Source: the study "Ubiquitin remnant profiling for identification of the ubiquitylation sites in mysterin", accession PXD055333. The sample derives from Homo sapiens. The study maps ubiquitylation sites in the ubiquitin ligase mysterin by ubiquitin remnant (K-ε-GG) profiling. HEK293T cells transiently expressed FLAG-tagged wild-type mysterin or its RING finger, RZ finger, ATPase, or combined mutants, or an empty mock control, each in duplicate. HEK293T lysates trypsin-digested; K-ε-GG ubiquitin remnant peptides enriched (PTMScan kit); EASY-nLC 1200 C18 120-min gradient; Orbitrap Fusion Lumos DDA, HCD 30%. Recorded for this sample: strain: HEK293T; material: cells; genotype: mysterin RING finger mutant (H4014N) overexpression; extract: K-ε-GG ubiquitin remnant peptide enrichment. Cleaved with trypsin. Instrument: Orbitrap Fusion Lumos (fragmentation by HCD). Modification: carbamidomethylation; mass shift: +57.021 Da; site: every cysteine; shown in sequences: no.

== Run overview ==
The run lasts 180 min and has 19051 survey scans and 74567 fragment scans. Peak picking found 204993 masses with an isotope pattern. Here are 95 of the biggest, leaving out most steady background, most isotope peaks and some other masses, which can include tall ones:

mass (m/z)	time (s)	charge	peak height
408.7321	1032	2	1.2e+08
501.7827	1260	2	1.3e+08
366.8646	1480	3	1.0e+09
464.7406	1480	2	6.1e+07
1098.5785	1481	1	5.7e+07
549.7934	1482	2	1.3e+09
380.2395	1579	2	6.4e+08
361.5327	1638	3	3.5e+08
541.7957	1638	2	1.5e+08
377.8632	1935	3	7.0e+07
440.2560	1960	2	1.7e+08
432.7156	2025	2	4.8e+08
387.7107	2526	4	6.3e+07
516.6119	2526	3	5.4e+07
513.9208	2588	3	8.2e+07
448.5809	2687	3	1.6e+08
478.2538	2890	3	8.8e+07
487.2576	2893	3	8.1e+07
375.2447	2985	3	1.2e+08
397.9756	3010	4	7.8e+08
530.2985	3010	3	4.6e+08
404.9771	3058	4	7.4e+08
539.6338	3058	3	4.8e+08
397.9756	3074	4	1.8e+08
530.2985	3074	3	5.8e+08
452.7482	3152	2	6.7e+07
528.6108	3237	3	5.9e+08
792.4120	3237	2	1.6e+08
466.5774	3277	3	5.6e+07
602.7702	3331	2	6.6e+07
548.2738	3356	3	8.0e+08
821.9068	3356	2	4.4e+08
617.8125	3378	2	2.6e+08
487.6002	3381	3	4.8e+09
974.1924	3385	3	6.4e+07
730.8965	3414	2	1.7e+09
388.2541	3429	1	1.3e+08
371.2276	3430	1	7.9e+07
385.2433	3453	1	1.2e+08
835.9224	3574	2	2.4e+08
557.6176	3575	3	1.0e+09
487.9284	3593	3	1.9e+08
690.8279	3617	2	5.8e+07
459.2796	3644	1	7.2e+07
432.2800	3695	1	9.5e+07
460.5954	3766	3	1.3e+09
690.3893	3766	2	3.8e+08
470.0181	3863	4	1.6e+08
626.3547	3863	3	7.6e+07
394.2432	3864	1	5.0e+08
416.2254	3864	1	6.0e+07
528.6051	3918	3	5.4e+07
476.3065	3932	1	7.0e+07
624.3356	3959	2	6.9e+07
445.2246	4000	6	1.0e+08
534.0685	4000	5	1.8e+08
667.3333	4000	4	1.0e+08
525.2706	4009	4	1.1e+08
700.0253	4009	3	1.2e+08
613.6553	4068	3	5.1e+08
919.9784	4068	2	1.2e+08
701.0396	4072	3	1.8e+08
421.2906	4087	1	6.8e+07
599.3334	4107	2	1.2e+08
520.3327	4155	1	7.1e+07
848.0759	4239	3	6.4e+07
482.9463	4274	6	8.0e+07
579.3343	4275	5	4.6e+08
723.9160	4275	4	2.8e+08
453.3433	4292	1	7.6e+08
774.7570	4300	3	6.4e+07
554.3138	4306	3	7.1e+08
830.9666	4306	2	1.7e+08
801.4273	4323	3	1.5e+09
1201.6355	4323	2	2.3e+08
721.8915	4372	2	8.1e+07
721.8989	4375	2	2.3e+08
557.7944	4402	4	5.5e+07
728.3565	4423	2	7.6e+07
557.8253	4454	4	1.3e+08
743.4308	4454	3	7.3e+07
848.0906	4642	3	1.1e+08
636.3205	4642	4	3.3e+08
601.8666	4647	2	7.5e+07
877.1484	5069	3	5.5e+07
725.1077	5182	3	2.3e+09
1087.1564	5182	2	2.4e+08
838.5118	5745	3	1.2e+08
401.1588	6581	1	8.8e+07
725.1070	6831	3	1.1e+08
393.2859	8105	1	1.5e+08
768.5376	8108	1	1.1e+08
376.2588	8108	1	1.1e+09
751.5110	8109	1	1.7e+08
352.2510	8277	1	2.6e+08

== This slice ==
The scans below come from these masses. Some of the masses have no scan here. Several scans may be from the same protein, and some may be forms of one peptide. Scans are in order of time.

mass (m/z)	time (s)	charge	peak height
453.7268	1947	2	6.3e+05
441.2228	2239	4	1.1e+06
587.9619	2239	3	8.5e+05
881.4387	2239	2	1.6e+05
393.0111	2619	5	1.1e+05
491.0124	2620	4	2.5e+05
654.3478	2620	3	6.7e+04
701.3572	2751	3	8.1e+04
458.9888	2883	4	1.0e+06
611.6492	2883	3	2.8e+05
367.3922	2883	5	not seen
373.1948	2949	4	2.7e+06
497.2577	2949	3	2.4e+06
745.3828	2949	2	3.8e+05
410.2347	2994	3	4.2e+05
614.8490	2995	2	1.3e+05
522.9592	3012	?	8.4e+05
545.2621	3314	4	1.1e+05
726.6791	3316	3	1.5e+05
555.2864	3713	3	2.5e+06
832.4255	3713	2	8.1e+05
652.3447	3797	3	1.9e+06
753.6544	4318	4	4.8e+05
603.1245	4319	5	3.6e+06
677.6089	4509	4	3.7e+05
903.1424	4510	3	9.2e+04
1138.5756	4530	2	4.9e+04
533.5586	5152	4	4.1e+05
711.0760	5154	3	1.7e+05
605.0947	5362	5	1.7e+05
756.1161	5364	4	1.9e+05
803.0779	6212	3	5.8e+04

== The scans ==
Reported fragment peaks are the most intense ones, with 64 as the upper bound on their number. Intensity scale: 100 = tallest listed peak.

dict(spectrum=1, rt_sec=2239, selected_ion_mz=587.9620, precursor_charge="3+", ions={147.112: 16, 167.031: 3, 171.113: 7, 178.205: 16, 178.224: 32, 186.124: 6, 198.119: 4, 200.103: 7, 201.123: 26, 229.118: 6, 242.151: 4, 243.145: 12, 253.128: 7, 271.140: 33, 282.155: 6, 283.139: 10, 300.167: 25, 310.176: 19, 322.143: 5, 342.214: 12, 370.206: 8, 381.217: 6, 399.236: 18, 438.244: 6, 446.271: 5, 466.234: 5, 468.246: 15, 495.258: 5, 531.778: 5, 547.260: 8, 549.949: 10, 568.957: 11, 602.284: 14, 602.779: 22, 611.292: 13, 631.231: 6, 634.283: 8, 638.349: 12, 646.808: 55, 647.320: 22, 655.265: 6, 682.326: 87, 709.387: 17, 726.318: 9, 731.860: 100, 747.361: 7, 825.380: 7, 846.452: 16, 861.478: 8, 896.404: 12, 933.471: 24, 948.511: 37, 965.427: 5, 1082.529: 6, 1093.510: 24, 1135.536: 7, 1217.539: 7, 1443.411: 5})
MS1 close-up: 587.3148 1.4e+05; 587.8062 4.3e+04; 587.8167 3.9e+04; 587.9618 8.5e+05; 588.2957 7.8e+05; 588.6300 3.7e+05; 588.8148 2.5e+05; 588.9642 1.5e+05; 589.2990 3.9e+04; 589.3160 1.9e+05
Best match: GK(+114.04)VAAQCSHAAVSAYK (99%)
Assignments: 147.112 y1, 171.113 internal VA, 200.103 internal AQ, 242.151 internal VAA, 271.140 internal AAQ, 282.155 b2-H2O, 283.139 b2-NH3, 300.167 b2, 310.176 y2, 342.214 internal K(+114.04)V, 370.206 internal VAAQ, 381.217 y3, 399.236 b3, 468.246 y4, 547.260 y10^2, 568.957 y15^3, 602.284 y11-H2O^2, 602.779 y11-NH3^2, 611.292 y11^2, 638.349 y6, 646.808 y12^2, 682.326 y13^2, 709.387 y7, 731.860 y14^2, 846.452 y8, 933.471 y9, 1093.510 y10

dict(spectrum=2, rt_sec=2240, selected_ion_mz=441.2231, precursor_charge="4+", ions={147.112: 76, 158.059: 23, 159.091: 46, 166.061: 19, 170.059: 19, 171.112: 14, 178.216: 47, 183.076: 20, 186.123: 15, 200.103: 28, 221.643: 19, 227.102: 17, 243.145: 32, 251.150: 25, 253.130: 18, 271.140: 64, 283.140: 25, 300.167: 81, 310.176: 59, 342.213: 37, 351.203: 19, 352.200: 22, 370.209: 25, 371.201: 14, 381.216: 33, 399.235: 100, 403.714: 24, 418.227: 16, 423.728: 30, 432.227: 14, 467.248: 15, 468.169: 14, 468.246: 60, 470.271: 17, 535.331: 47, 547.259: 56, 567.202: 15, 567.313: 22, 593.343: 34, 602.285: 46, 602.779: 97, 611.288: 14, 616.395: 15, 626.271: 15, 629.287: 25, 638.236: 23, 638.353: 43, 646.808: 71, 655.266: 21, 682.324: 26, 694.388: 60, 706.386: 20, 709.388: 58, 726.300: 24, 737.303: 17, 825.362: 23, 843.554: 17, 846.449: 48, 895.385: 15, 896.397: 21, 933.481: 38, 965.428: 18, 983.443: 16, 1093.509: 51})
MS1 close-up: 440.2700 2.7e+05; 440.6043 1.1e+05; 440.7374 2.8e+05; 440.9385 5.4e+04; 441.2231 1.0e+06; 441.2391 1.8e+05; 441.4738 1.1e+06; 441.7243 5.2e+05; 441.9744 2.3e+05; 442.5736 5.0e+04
Same neutral mass as scan 1, at another charge and at about the same time. The peaks in common include that scan's y7, y8, y9, y10, y10^2, y11^2, y12^2 and y13^2.
Best match: GK(+114.04)VAAQCSHAAVSAYK (99%)
Assignments: 147.112 y1, 171.112 internal VA, 200.103 internal AQ, 271.140 internal AAQ, 283.140 b2-NH3, 300.167 b2, 310.176 y2, 342.213 internal K(+114.04)V, 370.209 internal VAAQ, 381.216 y3, 399.235 b3, 423.728 y8^2, 467.248 y9^2, 468.246 y4, 470.271 b4, 547.259 y10^2, 567.313 y5, 602.285 y11-H2O^2, 602.779 y11-NH3^2, 611.288 y11^2, 638.353 y6, 646.808 y12^2, 682.324 y13^2, 709.388 y7, 846.449 y8, 933.481 y9, 1093.509 y10

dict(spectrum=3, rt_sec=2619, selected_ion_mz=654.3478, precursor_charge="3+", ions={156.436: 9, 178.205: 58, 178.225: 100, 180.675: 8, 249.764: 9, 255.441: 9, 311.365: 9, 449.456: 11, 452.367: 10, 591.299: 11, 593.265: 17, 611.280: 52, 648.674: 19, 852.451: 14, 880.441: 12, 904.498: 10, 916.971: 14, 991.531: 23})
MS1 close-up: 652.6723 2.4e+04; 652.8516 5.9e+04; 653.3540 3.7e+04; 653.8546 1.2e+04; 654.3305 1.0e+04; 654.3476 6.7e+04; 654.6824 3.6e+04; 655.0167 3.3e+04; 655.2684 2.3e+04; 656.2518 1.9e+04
Best match: KEAYVHK(+114.04)SVMEELKR (85%)
Assignments: 648.674 prec-NH3^3, 852.451 y13^2, 904.498 y7, 916.971 y14^2, 991.531 y8

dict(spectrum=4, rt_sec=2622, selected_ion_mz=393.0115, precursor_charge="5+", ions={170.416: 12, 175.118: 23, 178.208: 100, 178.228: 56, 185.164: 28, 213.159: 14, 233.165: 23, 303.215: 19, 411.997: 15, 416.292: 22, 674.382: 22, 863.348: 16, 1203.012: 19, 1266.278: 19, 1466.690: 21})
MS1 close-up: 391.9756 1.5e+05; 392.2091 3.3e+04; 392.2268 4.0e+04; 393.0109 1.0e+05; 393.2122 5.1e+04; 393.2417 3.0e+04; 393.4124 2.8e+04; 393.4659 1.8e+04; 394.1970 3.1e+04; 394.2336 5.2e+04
Best match: KEAYVHK(+114.04)SVMEELKR (50%); alternatively K(+114.04)EAYVHKSVMEELKR (40%)
The fragments leave the site open.
Assignments, assuming the first: 175.118 y1, 303.215 y2, 416.292 y3, 674.382 y5

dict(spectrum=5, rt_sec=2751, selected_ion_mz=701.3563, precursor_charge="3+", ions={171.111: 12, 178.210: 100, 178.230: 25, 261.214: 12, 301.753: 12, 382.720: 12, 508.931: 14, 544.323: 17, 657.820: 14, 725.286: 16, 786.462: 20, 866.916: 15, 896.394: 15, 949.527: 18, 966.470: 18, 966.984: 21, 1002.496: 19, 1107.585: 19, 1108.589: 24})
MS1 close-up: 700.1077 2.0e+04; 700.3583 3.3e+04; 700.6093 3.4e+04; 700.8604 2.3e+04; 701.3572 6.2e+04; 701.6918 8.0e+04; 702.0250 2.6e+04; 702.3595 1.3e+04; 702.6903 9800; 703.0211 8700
Best match: VAAQCSHAAVSAYK(+114.04)QIQR (90%)
Assignments: 171.111 b2, 544.323 y4, 786.462 y5, 866.916 y14^2, 896.394 b9, 949.527 y6, 966.470 y16^2, 1107.585 y8, 1108.589 y8 iso1

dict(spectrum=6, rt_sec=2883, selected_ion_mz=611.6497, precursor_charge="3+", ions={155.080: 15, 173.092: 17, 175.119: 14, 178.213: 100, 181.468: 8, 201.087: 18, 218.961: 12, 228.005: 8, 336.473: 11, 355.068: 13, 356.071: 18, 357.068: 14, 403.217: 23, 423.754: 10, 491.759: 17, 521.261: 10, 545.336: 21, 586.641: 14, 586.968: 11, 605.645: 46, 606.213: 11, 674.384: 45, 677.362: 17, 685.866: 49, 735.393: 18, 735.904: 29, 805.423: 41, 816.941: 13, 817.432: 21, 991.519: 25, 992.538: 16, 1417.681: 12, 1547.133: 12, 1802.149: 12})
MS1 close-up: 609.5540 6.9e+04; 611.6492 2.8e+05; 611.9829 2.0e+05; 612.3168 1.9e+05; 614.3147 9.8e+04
Best match: EAYVHK(+114.04)SVMEELKR (99%)
Assignments: 173.092 a2, 175.119 y1, 201.087 b2, 403.217 y6^2, 545.336 y4, 605.645 prec-H2O^3, 674.384 y5, 677.362 y10-NH3^2, 685.866 y10^2, 735.393 y11^2, 805.423 y6, 816.941 y12^2, 991.519 y8

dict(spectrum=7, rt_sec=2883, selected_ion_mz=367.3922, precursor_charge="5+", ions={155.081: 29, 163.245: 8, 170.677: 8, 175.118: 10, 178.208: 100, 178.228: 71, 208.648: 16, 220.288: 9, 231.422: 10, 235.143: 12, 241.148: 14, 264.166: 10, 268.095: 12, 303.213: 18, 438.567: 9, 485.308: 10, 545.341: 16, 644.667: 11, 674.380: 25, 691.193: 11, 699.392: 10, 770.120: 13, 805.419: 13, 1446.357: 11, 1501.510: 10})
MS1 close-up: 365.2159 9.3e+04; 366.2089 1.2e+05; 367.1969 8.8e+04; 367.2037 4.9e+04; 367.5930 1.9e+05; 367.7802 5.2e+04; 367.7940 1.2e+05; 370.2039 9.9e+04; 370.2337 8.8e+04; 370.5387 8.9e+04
The same neutral mass as scan 6, in a different charge state and at about the same time. Shared peaks include that scan's y1, y4, y5 and y6.
Best match: EAYVHK(+114.04)SVMEELKR (90%)
Assignments: 175.118 y1, 264.166 y4-H2O^2, 303.213 y2, 545.341 y4, 674.380 y5, 805.419 y6

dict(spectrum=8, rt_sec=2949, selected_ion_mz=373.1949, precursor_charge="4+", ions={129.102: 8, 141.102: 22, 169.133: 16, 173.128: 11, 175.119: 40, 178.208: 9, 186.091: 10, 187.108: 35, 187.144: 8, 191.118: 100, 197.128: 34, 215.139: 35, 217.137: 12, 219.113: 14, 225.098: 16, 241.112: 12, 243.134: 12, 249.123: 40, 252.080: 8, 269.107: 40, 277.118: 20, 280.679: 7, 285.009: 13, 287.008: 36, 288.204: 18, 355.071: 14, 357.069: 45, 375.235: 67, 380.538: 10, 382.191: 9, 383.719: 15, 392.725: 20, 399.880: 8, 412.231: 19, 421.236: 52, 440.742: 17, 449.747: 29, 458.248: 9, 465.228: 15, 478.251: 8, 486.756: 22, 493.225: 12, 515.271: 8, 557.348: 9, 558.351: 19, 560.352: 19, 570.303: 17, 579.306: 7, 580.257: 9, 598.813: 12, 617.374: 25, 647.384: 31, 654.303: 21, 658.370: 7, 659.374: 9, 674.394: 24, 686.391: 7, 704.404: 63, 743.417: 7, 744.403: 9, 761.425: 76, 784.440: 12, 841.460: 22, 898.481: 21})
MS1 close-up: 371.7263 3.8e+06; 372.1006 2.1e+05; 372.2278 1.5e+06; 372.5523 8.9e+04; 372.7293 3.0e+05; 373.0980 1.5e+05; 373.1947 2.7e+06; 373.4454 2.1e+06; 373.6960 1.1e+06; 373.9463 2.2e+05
Best match: AFELMHSGK(+114.04)SIR (99%)
Assignments: 175.119 y1, 191.118 a2, 219.113 b2, 288.204 y2, 375.235 y3, 382.191 internal LMH, 440.742 y7-H2O^2, 449.747 y7^2, 515.271 y8^2, 617.374 y4, 674.394 y5, 743.417 y6-H2O, 744.403 y6-NH3, 761.425 y6, 898.481 y7

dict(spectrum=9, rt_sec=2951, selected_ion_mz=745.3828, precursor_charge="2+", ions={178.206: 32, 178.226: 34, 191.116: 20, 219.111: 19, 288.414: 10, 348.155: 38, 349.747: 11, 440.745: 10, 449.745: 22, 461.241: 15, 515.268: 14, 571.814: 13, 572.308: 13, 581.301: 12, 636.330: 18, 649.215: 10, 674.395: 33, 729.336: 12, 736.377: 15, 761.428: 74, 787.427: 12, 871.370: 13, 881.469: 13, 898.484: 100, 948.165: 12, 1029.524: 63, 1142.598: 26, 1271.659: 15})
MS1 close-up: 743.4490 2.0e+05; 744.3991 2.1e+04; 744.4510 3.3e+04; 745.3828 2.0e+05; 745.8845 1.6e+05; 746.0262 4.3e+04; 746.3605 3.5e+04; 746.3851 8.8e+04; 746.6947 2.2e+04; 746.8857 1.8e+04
Same neutral mass as scan 8, in a different charge state and at about the same time. Recurring here: scan 8's b2, y5, y6, y7, y7^2 and y8^2.
Best match: AFELMHSGK(+114.04)SIR (99%)
Assignments: 191.116 a2, 219.111 b2, 348.155 b3, 440.745 y7-H2O^2, 449.745 y7^2, 461.241 b4, 515.268 y8^2, 571.814 y9^2, 636.330 y10^2, 674.395 y5, 729.336 b6, 736.377 prec-H2O^2, 761.428 y6, 881.469 y7-NH3, 898.484 y7, 1029.524 y8, 1142.598 y9, 1271.659 y10

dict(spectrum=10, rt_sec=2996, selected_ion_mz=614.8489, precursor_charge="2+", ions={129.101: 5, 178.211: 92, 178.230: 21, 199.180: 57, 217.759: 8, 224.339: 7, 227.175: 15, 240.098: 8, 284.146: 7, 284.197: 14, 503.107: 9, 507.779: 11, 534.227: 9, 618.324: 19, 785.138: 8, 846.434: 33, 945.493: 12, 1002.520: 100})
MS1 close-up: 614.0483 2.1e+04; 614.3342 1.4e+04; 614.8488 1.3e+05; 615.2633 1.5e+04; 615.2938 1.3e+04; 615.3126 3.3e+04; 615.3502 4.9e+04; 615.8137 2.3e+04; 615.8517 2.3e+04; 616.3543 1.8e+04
Best match: IIGVDINK(+114.04)DK (85%)
Assignments: 129.101 y1-H2O, 199.180 a2, 227.175 b2, 284.197 b3, 618.324 y4, 846.434 y6, 945.493 y7, 1002.520 y8

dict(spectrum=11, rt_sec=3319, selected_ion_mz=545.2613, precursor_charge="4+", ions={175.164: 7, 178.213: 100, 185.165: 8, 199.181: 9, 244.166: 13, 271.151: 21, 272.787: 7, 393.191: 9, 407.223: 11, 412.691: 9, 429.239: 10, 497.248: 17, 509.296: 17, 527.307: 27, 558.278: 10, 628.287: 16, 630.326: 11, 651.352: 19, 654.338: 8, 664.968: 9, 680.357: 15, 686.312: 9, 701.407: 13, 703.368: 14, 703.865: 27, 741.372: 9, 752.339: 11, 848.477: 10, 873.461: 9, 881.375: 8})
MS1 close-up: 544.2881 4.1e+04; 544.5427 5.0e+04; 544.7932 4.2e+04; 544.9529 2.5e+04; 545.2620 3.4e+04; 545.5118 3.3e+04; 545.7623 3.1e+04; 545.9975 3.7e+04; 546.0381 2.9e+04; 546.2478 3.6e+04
Best match: RNPEMLK(+114.04)QWEYCGQPK (99%)
Assignments: 244.166 y2, 271.151 b2, 497.248 b4, 628.287 b5, 741.372 b6, 752.339 y6, 881.375 y7

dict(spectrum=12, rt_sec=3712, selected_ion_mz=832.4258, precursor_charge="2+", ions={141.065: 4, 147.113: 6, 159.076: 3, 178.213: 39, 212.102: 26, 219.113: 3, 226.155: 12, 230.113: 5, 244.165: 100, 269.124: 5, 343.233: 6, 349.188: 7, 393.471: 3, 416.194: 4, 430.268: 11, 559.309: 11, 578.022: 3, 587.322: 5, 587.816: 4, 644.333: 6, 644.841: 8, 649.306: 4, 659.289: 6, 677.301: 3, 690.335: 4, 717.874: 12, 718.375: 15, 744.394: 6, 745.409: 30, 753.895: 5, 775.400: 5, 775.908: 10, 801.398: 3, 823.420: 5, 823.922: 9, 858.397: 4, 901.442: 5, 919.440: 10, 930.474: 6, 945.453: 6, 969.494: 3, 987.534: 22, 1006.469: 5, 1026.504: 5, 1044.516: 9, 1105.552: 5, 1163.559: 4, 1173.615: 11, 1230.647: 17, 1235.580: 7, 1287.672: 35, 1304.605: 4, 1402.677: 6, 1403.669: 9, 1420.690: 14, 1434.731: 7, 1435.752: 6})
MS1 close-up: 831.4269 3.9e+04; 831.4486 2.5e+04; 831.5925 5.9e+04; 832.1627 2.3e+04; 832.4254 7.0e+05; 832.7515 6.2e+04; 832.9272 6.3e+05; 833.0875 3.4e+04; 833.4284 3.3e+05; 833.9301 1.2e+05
Best match: GTAFGGWK(+114.04)SVESVPK (99%)
Assignments: 141.065 b2-H2O, 147.113 y1, 159.076 b2, 212.102 b3-H2O, 219.113 internal AF, 226.155 y2-H2O, 230.113 b3, 244.165 y2, 343.233 y3, 416.194 b5-H2O, 430.268 y4, 559.309 y5, 587.322 y9^2, 644.333 y11^2, 649.306 a7, 659.289 b7-H2O, 677.301 b7, 717.874 y12^2, 718.375 y12^2 iso1, 744.394 y13-H2O^2, 745.409 y7, 823.420 prec-H2O^2, 823.922 prec-NH3^2, 901.442 b8-H2O, 919.440 b8, 987.534 y8, 1006.469 b9, 1105.552 b10, 1173.615 y9, 1230.647 y10, 1287.672 y11, 1304.605 b12-NH3, 1402.677 b13-H2O, 1403.669 b13-NH3, 1420.690 b13, 1434.731 y12

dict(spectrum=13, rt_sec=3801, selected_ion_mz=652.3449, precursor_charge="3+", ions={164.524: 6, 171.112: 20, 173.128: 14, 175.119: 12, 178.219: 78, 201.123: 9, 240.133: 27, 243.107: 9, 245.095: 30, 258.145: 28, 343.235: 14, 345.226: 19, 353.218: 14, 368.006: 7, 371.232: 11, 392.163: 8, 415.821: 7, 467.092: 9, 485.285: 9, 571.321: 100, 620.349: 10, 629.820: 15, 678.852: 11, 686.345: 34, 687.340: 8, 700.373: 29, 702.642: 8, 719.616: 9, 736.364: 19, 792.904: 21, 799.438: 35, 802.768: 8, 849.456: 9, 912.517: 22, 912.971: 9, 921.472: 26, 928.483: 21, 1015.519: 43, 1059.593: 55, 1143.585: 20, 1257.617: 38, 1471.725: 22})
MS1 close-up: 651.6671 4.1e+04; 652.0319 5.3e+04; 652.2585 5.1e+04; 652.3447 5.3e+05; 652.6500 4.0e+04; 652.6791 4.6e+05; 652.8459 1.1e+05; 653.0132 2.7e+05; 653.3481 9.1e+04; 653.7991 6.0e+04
Best match: IGSLIDVNQSK(+114.04)DPEGLR (99%)
Assignments: 171.112 b2, 173.128 internal SL-CO, 175.119 y1, 201.123 internal SL, 240.133 b3-H2O, 258.145 b3, 343.235 a4, 345.226 y3, 353.218 b4-H2O, 371.232 b4, 571.321 y5, 678.852 y11^2, 686.345 y6, 736.364 y12^2, 792.904 y13^2, 849.456 y14^2, 912.971 y16-NH3^2, 921.472 y16^2, 928.483 y7, 1015.519 y8, 1143.585 y9, 1257.617 y10, 1471.725 y12
Likely co-fragmented peptide: PM(+15.99)FIVNTNVPR [z=2] - 245.095 b2, 392.163 b3, 485.285 y4, 700.373 y6, 799.438 y7, 1059.593 y9

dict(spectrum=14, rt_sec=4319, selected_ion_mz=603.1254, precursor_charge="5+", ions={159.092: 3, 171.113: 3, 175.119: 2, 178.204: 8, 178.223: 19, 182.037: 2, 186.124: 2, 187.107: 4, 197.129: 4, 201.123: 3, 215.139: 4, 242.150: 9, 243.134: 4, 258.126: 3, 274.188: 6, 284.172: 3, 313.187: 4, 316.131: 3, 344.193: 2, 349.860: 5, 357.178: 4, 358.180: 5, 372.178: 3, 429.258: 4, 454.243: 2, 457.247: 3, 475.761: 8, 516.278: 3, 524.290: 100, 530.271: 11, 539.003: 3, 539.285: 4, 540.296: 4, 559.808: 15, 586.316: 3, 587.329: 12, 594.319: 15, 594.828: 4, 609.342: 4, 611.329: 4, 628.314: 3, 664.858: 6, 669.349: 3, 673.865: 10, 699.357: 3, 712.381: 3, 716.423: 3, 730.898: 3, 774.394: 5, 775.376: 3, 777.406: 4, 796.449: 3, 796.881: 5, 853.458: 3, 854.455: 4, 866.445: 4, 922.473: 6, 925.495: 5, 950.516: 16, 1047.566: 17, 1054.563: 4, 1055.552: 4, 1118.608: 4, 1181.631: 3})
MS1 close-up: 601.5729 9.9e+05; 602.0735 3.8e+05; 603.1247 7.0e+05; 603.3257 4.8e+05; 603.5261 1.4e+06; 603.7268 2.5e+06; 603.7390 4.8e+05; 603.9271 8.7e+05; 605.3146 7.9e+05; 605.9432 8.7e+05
Best match: AAVAWEAGKPLSIEEIEVAPPK(+114.04)AHEVR (99%)
Assignments: 159.092 imm W, 171.113 internal AV, 175.119 y1, 186.124 internal GK, 201.123 internal LS, 215.139 internal IE-CO, 242.150 b3, 243.134 internal IE, 258.126 internal AW, 274.188 y2, 313.187 b4, 316.131 internal WE, 349.860 y8^3, 372.178 internal IEE, 475.761 y7^2, 524.290 y8^2, 539.285 b11-NH3^2, 540.296 y4, 559.808 y9^2, 609.342 y10^2, 611.329 y5, 628.314 b6, 664.858 y11-H2O^2, 669.349 internal PLSIEE, 673.865 y11^2, 699.357 b7, 712.381 b14^2, 774.394 internal PPK(+114.04)AHE, 853.458 y6, 854.455 y6 iso1, 866.445 b9-H2O, 950.516 y7, 1047.566 y8, 1055.552 y18-H2O^2, 1118.608 y9, 1181.631 b12

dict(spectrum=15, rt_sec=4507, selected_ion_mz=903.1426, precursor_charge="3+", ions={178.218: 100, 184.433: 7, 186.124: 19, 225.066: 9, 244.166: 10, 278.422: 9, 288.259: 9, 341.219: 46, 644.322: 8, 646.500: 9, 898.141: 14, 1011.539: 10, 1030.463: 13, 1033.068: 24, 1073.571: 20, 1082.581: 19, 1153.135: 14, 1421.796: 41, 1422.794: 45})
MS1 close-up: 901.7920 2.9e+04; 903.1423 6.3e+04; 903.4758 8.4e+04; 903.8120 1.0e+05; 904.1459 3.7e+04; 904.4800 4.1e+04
Best match: CK(+114.04)AAVAWEAGKPLSIEEIEVAPPK (90%)
Assignments: 244.166 y2, 341.219 y3, 644.322 b5, 1011.539 y9, 1073.571 y20-NH3^2, 1153.135 y22^2, 1421.796 y13, 1422.794 y13 iso1

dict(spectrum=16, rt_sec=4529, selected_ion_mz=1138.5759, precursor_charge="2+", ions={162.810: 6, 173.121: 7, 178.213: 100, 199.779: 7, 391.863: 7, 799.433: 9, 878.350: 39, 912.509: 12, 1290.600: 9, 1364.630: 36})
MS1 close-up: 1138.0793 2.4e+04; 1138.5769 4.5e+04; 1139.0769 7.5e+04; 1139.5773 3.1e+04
Best match: LK(+114.04)AGDTVIPLYIPQCGECK (60%)
Assignments: 799.433 b7, 878.350 y7, 912.509 b8, 1364.630 y11

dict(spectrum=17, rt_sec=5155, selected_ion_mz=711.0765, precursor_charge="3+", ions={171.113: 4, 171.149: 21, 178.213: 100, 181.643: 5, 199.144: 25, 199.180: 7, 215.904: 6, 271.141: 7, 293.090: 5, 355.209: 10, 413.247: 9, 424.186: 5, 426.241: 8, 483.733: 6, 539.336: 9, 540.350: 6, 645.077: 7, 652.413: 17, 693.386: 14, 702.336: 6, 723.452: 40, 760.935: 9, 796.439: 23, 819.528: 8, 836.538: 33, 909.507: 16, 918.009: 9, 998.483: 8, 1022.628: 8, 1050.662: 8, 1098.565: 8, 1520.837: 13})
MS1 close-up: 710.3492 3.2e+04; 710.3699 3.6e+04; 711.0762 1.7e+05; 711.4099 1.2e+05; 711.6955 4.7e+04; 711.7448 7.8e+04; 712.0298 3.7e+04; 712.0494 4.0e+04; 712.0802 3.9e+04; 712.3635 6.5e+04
Best match: VVVK(+114.04)APDEETLIALLAHAK (99%)
Assignments: 171.149 a2, 199.144 b2, 355.209 y3, 426.241 y4, 539.336 y5, 540.350 b4, 652.413 y6, 723.452 y7, 796.439 y15^2, 836.538 y8, 1050.662 y10, 1520.837 y14

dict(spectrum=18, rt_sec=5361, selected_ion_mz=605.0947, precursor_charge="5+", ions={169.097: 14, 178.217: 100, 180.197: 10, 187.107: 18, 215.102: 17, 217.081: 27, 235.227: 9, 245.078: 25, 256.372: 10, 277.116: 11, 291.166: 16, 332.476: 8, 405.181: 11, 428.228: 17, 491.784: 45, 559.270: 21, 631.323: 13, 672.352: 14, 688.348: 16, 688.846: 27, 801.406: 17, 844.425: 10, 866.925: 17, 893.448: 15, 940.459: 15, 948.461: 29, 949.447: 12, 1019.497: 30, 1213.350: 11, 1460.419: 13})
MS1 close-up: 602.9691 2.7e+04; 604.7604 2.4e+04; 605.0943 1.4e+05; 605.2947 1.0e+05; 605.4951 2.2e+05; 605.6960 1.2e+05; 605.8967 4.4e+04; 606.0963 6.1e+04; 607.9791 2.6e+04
Best match: VDEFVTHNLSFDEINK(+114.04)AFELMHSGK (99%)
Assignments: 187.107 a2, 215.102 b2, 217.081 internal DE-CO, 245.078 internal DE, 291.166 y3, 428.228 y4, 559.270 y5, 631.323 y10^2, 672.352 y6, 688.348 y11^2, 801.406 y7, 844.425 y21^3, 866.925 y14^2, 893.448 y22^3, 940.459 y15^2, 948.461 y8, 1019.497 y9

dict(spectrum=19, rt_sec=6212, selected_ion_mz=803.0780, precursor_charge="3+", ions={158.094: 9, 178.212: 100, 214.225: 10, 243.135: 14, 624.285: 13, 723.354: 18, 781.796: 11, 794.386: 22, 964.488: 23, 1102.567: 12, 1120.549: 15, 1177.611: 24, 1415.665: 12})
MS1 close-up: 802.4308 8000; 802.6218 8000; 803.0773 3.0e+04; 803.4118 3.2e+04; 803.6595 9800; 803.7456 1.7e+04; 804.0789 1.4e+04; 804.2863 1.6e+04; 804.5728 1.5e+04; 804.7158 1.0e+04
Best match: LEPGSVCAVFGLGGVGLAVIM(+15.99)GCK (90%)
Assignments: 243.135 b2, 624.285 y5, 723.354 y6, 794.386 y7, 964.488 y9, 1177.611 y12

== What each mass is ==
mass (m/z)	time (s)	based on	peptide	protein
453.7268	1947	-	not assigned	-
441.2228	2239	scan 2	GK(+114.04)VAAQCSHAAVSAYK	PTRH2
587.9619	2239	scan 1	GK(+114.04)VAAQCSHAAVSAYK	PTRH2
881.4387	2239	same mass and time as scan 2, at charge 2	GK(+114.04)VAAQCSHAAVSAYK	PTRH2
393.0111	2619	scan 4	KEAYVHK(+114.04)SVMEELKR (site uncertain)	MAGOHB (or a close relative)
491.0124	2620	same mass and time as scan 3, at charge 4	KEAYVHK(+114.04)SVMEELKR	MAGOHB (or a close relative)
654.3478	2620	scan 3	KEAYVHK(+114.04)SVMEELKR	MAGOHB (or a close relative)
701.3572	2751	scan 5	VAAQCSHAAVSAYK(+114.04)QIQR	PTRH2
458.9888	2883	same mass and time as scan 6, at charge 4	EAYVHK(+114.04)SVMEELKR	MAGOHB (or a close relative)
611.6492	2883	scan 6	EAYVHK(+114.04)SVMEELKR	MAGOHB (or a close relative)
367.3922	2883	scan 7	EAYVHK(+114.04)SVMEELKR	MAGOHB (or a close relative)
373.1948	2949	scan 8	AFELMHSGK(+114.04)SIR	ADH5
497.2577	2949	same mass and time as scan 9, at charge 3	AFELMHSGK(+114.04)SIR	ADH5
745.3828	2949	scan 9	AFELMHSGK(+114.04)SIR	ADH5
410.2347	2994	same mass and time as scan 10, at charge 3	IIGVDINK(+114.04)DK	ADH5
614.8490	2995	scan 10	IIGVDINK(+114.04)DK	ADH5
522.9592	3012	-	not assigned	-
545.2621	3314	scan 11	RNPEMLK(+114.04)QWEYCGQPK	PTRH2
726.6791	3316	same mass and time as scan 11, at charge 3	RNPEMLK(+114.04)QWEYCGQPK	PTRH2
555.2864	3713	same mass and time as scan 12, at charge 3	GTAFGGWK(+114.04)SVESVPK	ADH5
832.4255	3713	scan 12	GTAFGGWK(+114.04)SVESVPK	ADH5
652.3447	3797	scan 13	IGSLIDVNQSK(+114.04)DPEGLR	MAGOHB (or a close relative)
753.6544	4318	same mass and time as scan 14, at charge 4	AAVAWEAGKPLSIEEIEVAPPK(+114.04)AHEVR	ADH5
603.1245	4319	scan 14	AAVAWEAGKPLSIEEIEVAPPK(+114.04)AHEVR	ADH5
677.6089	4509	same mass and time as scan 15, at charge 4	CK(+114.04)AAVAWEAGKPLSIEEIEVAPPK	ADH5
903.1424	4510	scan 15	CK(+114.04)AAVAWEAGKPLSIEEIEVAPPK	ADH5
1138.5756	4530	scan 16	LK(+114.04)AGDTVIPLYIPQCGECK (uncertain)	ADH5, if the peptide is right
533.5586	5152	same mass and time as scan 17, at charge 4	VVVK(+114.04)APDEETLIALLAHAK	PTRH2
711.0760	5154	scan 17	VVVK(+114.04)APDEETLIALLAHAK	PTRH2
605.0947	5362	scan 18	VDEFVTHNLSFDEINK(+114.04)AFELMHSGK	ADH5
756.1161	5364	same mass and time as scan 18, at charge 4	VDEFVTHNLSFDEINK(+114.04)AFELMHSGK	ADH5
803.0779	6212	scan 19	LEPGSVCAVFGLGGVGLAVIM(+15.99)GCK	ADH5

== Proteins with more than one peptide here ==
- Scans 1, 2, 5, 11 and 17: 4 peptides of Peptidyl-tRNA hydrolase 2, mitochondrial (PTRH2, Q9Y3E5). These scans cover residues 80-134 of its 179 residues.
- Scans 3, 4, 6, 7 and 13: 3 peptides of Protein mago nashi homolog 2 (MAGOHB, Q96A72). These scans cover residues 50-64 and 106-122 of its 148 residues. Each could also come from a close relative.
- Scans 8, 9, 10, 12, 14, 15, 18 and 19: 7 peptides of Alcohol dehydrogenase class-3 (ADH5, P11766). These scans cover residues 8-36, 189-212, 219-228, 316-330 and 342-369 of its 374 residues. Scan 16 may belong here too.